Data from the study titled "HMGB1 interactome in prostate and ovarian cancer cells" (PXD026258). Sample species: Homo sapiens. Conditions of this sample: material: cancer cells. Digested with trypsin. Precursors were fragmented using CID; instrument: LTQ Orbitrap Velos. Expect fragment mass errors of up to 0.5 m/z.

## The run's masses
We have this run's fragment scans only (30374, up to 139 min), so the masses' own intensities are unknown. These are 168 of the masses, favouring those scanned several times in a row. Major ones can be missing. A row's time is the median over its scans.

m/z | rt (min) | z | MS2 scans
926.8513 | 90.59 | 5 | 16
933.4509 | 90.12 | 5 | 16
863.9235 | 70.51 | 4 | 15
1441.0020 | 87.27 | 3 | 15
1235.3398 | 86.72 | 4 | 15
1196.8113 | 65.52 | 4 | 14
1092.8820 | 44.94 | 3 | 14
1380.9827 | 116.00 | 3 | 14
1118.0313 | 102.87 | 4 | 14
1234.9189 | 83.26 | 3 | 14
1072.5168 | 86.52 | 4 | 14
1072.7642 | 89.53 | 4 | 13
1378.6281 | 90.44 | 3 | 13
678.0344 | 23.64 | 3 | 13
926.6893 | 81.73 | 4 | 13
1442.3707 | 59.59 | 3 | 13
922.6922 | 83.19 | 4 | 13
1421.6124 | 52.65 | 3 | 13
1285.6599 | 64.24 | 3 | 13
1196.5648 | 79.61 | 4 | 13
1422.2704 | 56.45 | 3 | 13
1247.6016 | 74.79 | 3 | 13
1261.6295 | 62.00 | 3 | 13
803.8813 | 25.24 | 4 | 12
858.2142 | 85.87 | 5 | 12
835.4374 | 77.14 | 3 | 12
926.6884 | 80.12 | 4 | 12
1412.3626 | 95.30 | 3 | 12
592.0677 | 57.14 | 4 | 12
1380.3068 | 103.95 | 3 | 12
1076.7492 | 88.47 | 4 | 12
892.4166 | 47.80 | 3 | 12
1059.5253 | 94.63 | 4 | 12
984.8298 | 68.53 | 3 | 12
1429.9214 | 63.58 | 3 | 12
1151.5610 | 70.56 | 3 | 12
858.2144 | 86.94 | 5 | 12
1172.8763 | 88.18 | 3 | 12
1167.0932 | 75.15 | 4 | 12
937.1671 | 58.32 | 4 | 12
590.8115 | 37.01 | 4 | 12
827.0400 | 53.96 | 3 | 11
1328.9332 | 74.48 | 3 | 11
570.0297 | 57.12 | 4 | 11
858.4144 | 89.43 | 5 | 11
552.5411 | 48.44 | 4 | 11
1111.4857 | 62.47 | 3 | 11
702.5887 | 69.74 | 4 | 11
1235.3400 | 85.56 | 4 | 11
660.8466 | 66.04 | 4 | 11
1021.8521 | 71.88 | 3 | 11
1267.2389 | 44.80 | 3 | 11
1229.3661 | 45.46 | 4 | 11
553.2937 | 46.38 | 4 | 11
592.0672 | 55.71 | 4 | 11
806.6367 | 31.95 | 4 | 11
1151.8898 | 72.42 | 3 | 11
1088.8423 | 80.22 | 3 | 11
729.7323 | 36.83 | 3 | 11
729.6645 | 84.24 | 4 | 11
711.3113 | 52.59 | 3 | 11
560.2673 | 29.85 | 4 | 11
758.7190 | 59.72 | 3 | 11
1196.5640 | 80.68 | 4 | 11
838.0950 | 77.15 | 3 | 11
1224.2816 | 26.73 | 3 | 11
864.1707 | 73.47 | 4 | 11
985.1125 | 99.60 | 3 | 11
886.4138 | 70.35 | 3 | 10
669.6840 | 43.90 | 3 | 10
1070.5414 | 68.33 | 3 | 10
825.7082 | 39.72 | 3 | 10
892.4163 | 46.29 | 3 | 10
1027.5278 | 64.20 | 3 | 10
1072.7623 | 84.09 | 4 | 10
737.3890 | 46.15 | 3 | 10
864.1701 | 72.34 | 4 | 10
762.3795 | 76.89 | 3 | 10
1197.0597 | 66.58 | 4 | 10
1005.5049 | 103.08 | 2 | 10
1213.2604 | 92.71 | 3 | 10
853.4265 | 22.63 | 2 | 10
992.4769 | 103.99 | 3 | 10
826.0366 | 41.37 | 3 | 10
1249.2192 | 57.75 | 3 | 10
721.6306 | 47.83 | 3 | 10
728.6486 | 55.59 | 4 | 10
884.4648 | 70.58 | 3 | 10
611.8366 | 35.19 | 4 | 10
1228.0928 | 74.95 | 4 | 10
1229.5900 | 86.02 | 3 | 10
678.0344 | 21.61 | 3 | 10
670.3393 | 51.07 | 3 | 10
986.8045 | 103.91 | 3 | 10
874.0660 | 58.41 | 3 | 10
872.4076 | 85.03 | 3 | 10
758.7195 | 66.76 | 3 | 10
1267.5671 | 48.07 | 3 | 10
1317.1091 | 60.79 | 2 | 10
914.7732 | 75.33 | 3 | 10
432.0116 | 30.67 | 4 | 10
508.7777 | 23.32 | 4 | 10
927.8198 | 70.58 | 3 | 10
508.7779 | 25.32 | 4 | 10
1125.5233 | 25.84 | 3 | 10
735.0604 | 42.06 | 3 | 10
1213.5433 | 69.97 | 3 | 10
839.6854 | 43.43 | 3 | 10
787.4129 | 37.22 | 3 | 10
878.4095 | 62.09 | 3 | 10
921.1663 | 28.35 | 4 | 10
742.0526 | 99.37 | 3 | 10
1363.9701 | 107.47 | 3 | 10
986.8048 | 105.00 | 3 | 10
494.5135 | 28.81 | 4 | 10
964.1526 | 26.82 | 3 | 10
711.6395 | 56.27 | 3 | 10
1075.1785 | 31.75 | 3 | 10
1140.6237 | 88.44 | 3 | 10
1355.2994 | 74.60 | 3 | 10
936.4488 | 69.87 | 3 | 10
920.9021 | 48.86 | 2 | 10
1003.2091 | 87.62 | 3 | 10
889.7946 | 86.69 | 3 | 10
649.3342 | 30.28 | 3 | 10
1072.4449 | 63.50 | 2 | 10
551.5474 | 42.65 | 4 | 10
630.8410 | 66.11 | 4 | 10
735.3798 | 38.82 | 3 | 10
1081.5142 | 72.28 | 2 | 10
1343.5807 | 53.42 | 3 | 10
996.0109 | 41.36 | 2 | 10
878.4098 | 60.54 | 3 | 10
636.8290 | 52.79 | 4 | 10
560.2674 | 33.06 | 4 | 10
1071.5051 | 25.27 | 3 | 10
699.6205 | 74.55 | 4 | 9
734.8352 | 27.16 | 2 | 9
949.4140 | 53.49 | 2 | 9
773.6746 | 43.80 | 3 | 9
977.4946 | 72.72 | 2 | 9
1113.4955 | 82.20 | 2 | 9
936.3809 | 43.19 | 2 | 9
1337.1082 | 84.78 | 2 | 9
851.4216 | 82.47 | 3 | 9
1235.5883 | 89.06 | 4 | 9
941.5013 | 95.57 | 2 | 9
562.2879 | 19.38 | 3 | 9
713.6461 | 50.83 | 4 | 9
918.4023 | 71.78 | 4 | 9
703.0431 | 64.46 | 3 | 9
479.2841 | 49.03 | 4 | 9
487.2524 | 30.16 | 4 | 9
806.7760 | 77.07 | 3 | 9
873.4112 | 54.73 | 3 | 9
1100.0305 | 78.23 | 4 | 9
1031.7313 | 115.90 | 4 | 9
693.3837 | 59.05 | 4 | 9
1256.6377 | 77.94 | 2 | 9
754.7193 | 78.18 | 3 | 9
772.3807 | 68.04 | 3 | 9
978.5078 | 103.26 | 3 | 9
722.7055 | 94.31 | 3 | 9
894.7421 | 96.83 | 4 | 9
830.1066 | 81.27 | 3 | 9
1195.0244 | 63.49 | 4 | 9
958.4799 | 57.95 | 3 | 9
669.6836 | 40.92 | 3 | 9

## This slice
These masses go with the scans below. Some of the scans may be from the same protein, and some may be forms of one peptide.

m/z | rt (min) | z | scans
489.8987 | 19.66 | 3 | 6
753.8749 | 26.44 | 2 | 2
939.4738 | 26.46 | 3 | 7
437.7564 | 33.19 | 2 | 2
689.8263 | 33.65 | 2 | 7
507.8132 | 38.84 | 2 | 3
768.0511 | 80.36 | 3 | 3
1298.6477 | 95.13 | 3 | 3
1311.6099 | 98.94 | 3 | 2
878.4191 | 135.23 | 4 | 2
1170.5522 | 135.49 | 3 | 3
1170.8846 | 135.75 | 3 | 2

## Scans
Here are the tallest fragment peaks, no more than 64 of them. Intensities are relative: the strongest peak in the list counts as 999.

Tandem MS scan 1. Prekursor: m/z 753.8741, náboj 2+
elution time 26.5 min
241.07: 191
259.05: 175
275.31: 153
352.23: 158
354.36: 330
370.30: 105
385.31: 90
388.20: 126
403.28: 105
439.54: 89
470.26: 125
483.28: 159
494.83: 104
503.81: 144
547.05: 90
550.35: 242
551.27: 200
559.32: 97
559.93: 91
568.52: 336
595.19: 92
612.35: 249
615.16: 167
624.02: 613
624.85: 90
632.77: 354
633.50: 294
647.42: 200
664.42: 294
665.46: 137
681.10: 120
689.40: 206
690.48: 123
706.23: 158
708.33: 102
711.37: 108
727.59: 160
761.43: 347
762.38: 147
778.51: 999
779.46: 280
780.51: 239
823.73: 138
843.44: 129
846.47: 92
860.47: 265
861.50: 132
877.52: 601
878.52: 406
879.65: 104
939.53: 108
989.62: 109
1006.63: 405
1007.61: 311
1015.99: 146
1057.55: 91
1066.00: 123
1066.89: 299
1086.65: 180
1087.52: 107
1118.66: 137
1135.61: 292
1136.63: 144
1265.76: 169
Rank 1: ELEEEVNNFQKK (0.99)
Protein: Septin-11 (SEPTIN11, Q9NVA2)
Annotation:
275.31,y2
403.28,y3
550.35,y4
664.42,y5
778.51,y6
877.52,y7
439.54,y7^2
1006.63,y8
503.81,y8^2
1135.61,y9
568.52,y9^2
632.77,y10^2
689.40,y11^2
843.44,b7
385.31,y3-H2O
647.42,y5-NH3
761.43,y6-NH3
860.47,y7-NH3
624.02,y10-H2O^2
483.28,b4-H2O
612.35,b5-H2O
711.37,b6-H2O
939.53,b8-H2O
665.46,y5 M+1
762.38,y6-NH3 M+1
779.46,y6 M+1
861.50,y7-NH3 M+1
878.52,y7 M+1
1007.61,y8 M+1
1136.63,y9 M+1

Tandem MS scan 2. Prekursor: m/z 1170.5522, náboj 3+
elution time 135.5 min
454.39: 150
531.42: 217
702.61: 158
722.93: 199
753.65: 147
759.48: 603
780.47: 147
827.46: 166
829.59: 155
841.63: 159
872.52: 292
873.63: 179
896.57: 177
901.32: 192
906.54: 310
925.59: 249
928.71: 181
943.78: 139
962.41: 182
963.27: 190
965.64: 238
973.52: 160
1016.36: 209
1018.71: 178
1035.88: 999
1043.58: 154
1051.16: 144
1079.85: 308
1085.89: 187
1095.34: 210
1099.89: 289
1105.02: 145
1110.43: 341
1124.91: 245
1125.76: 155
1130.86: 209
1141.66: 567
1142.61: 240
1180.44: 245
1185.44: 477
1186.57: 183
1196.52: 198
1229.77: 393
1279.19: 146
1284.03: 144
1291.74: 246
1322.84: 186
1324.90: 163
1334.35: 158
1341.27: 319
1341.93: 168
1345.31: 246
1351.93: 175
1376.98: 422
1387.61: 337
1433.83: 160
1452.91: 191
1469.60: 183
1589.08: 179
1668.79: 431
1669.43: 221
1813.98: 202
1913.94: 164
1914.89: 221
Rank 1: TPEVTCVVVDVSQDDPEVQFTWYINNEQVR (0.90)
Annotation:
531.42,y4
759.48,y6
872.52,y7
1322.84,y10
962.41,y15^2
1291.74,y21^2
1341.27,y22^2
829.59,b8
928.71,b9
1043.58,b10
1229.77,b12
1813.98,b17
873.63,y7 M+1

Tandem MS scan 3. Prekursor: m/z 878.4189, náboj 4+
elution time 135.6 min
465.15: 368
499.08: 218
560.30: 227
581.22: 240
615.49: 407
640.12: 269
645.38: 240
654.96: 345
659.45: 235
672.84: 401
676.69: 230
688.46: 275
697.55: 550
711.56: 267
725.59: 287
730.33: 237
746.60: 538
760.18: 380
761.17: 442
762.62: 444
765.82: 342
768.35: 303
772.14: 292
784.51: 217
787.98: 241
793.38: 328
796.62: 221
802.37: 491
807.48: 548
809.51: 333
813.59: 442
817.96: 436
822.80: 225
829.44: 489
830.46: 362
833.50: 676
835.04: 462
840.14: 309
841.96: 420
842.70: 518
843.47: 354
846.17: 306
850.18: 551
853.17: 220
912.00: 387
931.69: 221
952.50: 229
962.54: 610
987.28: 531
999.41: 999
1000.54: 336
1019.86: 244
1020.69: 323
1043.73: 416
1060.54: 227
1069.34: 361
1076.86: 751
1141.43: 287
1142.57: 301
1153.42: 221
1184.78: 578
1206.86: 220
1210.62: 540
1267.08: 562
Rank 1: TPEVTCVVVDVSQDDPEVQFTWYINNEQVR via the M+1 peak (0.40); else TPEVTCVVVDVSQDDPEVQFTWYIN[+0.9840]NEQVR (0.25); else TPEVTCVVVDVSQDDPEVQFTWYINN[+0.9840]EQVR (0.05); else anything else (0.30)
Annotation (top candidate):
645.38,y5
1019.86,y16^2
1076.86,y17^2
1141.43,y18^2
1184.78,y19^2
730.33,b7
829.44,b8
1142.57,b11

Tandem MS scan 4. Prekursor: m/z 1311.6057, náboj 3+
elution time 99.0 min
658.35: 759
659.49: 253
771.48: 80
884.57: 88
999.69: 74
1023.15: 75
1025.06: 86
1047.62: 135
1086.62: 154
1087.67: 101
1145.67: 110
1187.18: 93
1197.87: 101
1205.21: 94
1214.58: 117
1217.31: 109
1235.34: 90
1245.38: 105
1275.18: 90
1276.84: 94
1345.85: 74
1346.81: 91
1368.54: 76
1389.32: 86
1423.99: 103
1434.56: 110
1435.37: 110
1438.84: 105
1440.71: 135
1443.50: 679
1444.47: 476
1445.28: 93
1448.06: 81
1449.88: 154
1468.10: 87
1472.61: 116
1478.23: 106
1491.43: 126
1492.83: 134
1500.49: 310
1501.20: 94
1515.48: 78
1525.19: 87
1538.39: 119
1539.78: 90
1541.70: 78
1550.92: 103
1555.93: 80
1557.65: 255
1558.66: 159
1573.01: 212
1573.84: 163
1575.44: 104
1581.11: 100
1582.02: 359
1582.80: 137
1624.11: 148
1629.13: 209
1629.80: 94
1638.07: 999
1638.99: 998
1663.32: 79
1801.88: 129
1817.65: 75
Rank 1: none found

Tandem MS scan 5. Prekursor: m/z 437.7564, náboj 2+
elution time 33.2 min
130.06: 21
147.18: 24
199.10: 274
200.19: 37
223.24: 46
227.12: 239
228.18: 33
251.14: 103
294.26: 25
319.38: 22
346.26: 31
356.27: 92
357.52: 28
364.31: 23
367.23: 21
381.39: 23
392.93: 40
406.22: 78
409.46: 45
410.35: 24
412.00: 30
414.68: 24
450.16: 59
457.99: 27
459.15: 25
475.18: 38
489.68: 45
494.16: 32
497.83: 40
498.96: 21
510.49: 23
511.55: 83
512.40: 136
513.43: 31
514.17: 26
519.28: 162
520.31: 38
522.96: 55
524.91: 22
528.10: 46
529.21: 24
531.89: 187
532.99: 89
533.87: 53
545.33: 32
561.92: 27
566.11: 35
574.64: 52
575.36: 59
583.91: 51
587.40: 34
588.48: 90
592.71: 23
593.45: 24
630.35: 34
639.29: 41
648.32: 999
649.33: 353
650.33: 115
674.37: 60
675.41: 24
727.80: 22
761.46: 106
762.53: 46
Rank 1: ILEIMQK (0.98)
Protein: Insulin-like growth factor 2 mRNA-binding protein 2 (IGF2BP2, Q9Y6M1)
Annotation:
147.18,y1
406.22,y3
519.28,y4
648.32,y5
761.46,y6
227.12,b2
356.27,b3
130.06,y1-NH3
630.35,y5-H2O
199.10,a2
520.31,y4 M+1
649.33,y5 M+1
762.53,y6 M+1

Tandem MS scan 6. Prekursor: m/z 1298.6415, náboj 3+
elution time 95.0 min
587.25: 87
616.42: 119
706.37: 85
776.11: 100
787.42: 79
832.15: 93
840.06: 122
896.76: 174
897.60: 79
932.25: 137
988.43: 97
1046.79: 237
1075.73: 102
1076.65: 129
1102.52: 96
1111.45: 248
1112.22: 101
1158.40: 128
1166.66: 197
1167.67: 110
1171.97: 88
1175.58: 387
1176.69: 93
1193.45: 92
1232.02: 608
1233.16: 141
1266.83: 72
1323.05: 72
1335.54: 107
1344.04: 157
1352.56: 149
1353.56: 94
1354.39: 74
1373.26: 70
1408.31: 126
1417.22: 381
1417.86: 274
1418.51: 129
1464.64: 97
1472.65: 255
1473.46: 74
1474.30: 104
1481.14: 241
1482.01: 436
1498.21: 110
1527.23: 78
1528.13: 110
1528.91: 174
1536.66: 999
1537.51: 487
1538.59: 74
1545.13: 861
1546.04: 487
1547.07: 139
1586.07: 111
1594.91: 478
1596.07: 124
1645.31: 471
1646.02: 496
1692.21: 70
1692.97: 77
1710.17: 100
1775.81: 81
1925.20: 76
Rank 1: SEEMQTVQQEQLLQETQ[Deamidated]ALQQSFLSEKDSLLQR (0.25); else SEEMQTVQQEQLLQETQALQQ[Deamidated]SFLSEKDSLLQR (0.20); else SEEMQTVQQEQLLQETQALQ[Deamidated]QSFLSEKDSLLQR (0.15); else SEEMQTVQQEQ[Deamidated]LLQETQALQQSFLSEKDSLLQR (0.15); else anything else (0.25)
Same sequence; the site is what is uncertain.
Protein: Plectin (PLEC, Q15149), if the peptide is right
Annotation (top candidate):
616.42,y5
988.43,y8
1075.73,y9
1335.54,y11
776.11,y13^2
840.06,y14^2
932.25,y16^2
1111.45,y19^2
1175.58,y20^2
1232.02,y21^2
1352.56,y23^2
1417.22,y24^2
1481.14,y25^2
1545.13,y26^2
1594.91,y27^2
1645.31,y28^2
706.37,b6
1102.52,y19-H2O^2
1166.66,y20-H2O^2
1408.31,y24-H2O^2
587.25,b5-H2O
787.42,b7-H2O

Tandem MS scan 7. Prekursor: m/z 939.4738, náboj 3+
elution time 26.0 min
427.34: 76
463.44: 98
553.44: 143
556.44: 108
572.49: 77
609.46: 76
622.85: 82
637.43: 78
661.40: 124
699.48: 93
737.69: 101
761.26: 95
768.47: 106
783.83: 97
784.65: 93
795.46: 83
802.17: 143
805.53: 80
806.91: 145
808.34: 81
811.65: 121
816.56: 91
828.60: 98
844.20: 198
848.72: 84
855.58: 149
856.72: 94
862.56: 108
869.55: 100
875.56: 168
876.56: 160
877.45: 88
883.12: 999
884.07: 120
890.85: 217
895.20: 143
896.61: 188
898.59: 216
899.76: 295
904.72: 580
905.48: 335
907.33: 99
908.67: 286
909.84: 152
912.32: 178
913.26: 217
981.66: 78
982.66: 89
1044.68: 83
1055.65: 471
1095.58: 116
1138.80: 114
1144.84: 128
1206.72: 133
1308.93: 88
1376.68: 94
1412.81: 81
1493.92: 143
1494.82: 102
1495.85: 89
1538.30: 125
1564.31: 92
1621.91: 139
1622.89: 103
Rank 1: VEAPSLDVHMDSPDIN[Deamidated]IEGPDVKIPK (0.60); else anything else (0.40)
Protein: Neuroblast differentiation-associated protein AHNAK (AHNAK, Q09666), if the peptide is right
Annotation:
699.48,y6
427.34,y8^2
1095.58,y10
768.47,y14^2
869.55,y16^2
982.66,y9 or b18^2

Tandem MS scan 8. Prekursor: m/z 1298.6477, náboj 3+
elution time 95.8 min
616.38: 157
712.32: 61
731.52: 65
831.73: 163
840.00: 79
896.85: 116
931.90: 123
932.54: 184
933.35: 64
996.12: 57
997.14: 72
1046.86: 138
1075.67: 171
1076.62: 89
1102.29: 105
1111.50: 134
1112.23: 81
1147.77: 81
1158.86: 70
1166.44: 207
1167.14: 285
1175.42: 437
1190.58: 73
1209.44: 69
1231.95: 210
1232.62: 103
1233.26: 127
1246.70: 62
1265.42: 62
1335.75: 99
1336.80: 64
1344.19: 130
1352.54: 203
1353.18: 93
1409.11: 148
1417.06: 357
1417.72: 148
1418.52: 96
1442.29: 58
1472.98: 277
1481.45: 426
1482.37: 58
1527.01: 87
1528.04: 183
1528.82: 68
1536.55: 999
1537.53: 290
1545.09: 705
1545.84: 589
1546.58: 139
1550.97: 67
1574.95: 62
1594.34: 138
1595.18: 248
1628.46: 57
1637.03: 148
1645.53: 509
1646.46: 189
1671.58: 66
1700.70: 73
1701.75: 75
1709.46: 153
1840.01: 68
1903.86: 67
Rank 1: SEEMQTVQQEQ[Deamidated]LLQETQALQQSFLSEKDSLLQR (0.40); else SEEMQTVQQEQLLQETQALQQSFLSEKDSLLQR via the M+1 peak (0.10); else SEEMQTVQQEQLLQETQ[Deamidated]ALQQSFLSEKDSLLQR (0.10); else SEEMQTVQQEQLLQETQALQ[Deamidated]QSFLSEKDSLLQR (0.05); else anything else (0.35)
Protein: Plectin (PLEC, Q15149), if the peptide is right
Annotation (top candidate):
616.38,y5
731.52,y6
1075.67,y9
1335.75,y11
1550.97,y13
840.00,y14^2
931.90,y16^2
996.12,y17^2
1046.86,y18^2
1111.50,y19^2
1175.42,y20^2
1231.95,y21^2
1352.54,y23^2
1417.06,y24^2
1481.45,y25^2
1545.09,y26^2
1595.18,y27^2
1645.53,y28^2
1709.46,y29^2
1190.58,b10
1903.86,b16
1102.29,y19-H2O^2
1536.55,y26-H2O^2
1076.62,y9 M+1
1336.80,y11 M+1

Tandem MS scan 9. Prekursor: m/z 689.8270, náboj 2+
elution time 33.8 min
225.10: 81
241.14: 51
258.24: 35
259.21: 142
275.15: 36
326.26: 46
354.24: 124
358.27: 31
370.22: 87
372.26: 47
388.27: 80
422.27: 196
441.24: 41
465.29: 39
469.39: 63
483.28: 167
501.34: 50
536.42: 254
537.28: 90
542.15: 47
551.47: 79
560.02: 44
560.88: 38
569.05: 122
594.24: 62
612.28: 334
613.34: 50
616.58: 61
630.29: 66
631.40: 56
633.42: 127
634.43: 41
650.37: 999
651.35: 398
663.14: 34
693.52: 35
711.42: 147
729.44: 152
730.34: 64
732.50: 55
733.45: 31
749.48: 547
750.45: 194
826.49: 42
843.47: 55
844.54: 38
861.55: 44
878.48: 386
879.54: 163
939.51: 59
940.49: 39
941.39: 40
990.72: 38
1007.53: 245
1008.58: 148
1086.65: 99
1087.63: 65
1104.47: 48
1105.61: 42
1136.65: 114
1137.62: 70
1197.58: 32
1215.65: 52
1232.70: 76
Against scan 1, this peptide measures about 128.09 Da lighter. Recurring here: scan 1's b7. Moved by the same mass: scan 1's y3 to 275.15 (y2 here), y4 to 422.27 (y3 here), y5 to 536.42 (y4 here), y6 to 650.37 (y5 here), y7 to 749.48 (y6 here).
Rank 1: ELEEEVNNFQK (0.99)
Protein: Septin-11 (SEPTIN11, Q9NVA2)
Annotation:
275.15,y2
422.27,y3
536.42,y4
650.37,y5
749.48,y6
878.48,y7
1007.53,y8
1136.65,y9
569.05,y9^2
372.26,b3
501.34,b4
630.29,b5
729.44,b6
843.47,b7
1104.47,b9
258.24,y2-NH3
633.42,y5-NH3
732.50,y6-NH3
861.55,y7-NH3
225.10,b2-H2O
354.24,b3-H2O
483.28,b4-H2O
612.28,b5-H2O
711.42,b6-H2O
826.49,b7-NH3
939.51,b8-H2O
1086.65,b9-H2O
1215.65,b10-NH3
537.28,y4 M+1
613.34,b5-H2O M+1
634.43,y5-NH3 M+1
651.35,y5 M+1
730.34,b6 M+1
733.45,y6-NH3 M+1
750.45,y6 M+1
844.54,b7 M+1
879.54,y7 M+1
1008.58,y8 M+1
1105.61,b9 M+1
1137.62,y9 M+1

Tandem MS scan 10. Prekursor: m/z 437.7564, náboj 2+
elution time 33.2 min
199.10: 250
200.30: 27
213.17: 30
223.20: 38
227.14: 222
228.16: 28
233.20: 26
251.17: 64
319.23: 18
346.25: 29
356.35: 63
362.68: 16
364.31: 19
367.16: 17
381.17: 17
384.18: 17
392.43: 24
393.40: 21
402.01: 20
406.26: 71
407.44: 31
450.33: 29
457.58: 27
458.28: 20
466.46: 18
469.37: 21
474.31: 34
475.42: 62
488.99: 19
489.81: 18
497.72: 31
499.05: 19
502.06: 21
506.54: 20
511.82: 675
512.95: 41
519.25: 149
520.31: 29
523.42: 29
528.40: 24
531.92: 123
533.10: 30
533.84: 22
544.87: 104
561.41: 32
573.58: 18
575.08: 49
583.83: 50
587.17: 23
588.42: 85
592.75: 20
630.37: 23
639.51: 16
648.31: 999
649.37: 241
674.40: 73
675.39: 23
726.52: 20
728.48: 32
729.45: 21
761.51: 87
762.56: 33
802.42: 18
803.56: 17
Same precursor as scan 5 and at about the same time. The peaks in common include that scan's b2, b3, y3, y4, y5 and y6.
Rank 1: ILEIMQK (0.98)
Protein: Insulin-like growth factor 2 mRNA-binding protein 2 (IGF2BP2, Q9Y6M1)
Annotation:
406.26,y3
519.25,y4
648.31,y5
761.51,y6
227.14,b2
356.35,b3
469.37,b4
728.48,b6
630.37,y5-H2O
199.10,a2
520.31,y4 M+1
649.37,y5 M+1
762.56,y6 M+1

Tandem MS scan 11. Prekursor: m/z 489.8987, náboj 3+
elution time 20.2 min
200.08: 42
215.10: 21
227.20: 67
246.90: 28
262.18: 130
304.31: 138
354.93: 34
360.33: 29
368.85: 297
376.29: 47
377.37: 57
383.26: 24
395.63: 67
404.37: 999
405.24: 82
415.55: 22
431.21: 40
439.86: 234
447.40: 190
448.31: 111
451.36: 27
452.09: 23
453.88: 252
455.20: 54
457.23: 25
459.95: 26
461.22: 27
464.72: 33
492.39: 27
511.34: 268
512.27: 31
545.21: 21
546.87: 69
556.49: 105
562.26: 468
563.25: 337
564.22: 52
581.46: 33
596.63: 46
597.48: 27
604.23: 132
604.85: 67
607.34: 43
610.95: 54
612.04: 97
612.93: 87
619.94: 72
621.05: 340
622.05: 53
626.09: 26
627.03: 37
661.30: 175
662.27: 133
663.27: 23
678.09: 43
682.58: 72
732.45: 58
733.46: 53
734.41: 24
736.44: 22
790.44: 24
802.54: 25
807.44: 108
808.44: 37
Rank 1: M[Oxidation]VAEAGSM[Oxidation]PAASSVK (0.40); else anything else (0.60)
Protein: Putative POTE ankyrin domain family member M (POTEM, A6NI47) (or a close relative), if the peptide is right
Annotation:
562.26,y6
447.40,y9^2
511.34,y11^2
453.88,b9^2
612.04,b13^2
661.30,b14^2 or y14^2

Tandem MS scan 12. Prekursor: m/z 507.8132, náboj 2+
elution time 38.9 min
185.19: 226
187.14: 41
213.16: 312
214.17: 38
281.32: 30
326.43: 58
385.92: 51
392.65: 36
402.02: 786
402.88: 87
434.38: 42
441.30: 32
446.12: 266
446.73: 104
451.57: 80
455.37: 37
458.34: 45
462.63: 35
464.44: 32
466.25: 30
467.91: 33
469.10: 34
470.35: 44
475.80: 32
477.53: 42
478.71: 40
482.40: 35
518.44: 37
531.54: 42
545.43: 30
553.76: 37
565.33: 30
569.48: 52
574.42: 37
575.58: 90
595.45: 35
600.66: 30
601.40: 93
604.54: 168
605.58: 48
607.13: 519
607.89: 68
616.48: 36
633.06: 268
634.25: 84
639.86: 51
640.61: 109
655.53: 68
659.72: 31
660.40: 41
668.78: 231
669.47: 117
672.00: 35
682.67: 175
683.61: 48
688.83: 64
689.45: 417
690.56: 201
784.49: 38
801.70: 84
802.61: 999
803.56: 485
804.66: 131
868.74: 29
Rank 1: VLLDGKEIK (0.60); else anything else (0.40)
Annotation:
574.42,y5
689.45,y6
802.61,y7
402.02,y7^2
213.16,b2
326.43,b3
441.30,b4
868.74,b8
784.49,y7-H2O
185.19,a2
690.56,y6 M+1
803.56,y7 M+1

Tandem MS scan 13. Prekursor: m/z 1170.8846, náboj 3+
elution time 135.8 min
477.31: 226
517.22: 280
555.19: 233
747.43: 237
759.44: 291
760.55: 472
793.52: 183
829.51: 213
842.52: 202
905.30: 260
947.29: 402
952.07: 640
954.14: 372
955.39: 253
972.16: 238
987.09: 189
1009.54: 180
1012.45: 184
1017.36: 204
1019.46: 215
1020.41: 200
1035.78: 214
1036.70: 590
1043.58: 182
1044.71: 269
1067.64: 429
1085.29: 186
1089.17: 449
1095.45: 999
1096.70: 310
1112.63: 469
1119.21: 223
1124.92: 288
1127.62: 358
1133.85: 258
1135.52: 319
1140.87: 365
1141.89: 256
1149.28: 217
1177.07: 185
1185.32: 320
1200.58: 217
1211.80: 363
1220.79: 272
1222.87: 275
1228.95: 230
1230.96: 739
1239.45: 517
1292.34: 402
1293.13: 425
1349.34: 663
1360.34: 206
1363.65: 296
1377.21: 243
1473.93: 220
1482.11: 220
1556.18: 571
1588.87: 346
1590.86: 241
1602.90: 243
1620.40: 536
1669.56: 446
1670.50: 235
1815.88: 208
Rank 1: TPEVTCVVVDVSQDDPEVQFTWYINN[+0.9840]EQVR (0.20); else TPEVTCVVVDVSQDDPEVQFTWYIN[+0.9840]NEQVR (0.15); else TPEVTCVVVDVSQDDPEVQFTWYINNEQ[+0.9840]VR (0.10); else anything else (0.55)
Same sequence; the site is what is uncertain.
Annotation (top candidate):
760.55,y6
1036.70,y8
1185.32,y19^2
1292.34,y21^2
829.51,b8
1043.58,b10
1019.46,y8-NH3

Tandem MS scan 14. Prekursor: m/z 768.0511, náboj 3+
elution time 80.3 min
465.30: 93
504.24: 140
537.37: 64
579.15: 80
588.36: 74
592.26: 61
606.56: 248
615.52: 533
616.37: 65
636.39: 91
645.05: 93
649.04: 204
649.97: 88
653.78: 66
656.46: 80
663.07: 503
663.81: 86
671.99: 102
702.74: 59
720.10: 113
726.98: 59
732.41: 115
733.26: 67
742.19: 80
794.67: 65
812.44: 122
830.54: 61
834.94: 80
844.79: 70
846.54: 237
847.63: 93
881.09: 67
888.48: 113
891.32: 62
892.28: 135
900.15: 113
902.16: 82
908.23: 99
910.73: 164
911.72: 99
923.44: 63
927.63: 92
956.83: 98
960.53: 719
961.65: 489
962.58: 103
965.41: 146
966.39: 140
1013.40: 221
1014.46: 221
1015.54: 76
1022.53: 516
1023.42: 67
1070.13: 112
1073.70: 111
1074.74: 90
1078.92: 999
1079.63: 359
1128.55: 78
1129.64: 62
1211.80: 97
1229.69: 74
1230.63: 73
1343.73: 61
Rank 1: ATVDMLQAEGGRIAQSAELADR (0.35); else NQSSRHLSIGSLNSATPEEFK (0.20); else anything else (0.45)
More than one peptide fits the precursor and some of the fragments.
Protein: Microtubule-actin cross-linking factor 1, isoforms 6/7 (MACF1, O94854), if the peptide is right
Annotation (top candidate):
960.53,y9
1073.70,y10
1343.73,y13
830.54,b8
656.46,y6-H2O
812.44,b8-H2O
663.07,b13-H2O^2
606.56,b12-H2O^2 or y11-H2O^2
615.52,y11^2 or b12^2
1211.80,y11-H2O or b12-H2O
961.65,y9 M+1
1074.74,y10 M+1

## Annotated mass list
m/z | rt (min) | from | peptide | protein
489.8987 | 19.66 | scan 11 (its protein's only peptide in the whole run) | M[Oxidation]VAEAGSM[Oxidation]PAASSVK (only a guess) | POTEM (or a close relative), if the peptide is right (rests on one peptide)
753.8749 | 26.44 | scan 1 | ELEEEVNNFQKK | SEPTIN11
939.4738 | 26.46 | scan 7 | VEAPSLDVHMDSPDIN[Deamidated]IEGPDVKIPK (uncertain) | AHNAK, if the peptide is right
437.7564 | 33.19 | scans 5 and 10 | ILEIMQK | IGF2BP2
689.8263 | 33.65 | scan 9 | ELEEEVNNFQK | SEPTIN11
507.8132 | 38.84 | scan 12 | VLLDGKEIK (uncertain) | -
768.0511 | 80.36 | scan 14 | ATVDMLQAEGGRIAQSAELADR (only a guess) | MACF1, if the peptide is right
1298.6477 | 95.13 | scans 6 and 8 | SEEMQTVQQEQ[Deamidated]LLQETQALQQSFLSEKDSLLQR (only a guess) | PLEC, if the peptide is right
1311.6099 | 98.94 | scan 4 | unassigned | -
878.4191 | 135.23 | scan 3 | TPEVTCVVVDVSQDDPEVQFTWYINNEQVR via the M+1 peak (only a guess) | -
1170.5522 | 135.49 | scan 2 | TPEVTCVVVDVSQDDPEVQFTWYINNEQVR | -
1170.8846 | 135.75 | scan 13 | TPEVTCVVVDVSQDDPEVQFTWYINN[+0.9840]EQVR (only a guess) | -

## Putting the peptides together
- Scans 1 and 9: 2 peptides of Septin-11 (SEPTIN11, Q9NVA2). These scans cover residues 387-398 of its 429 residues.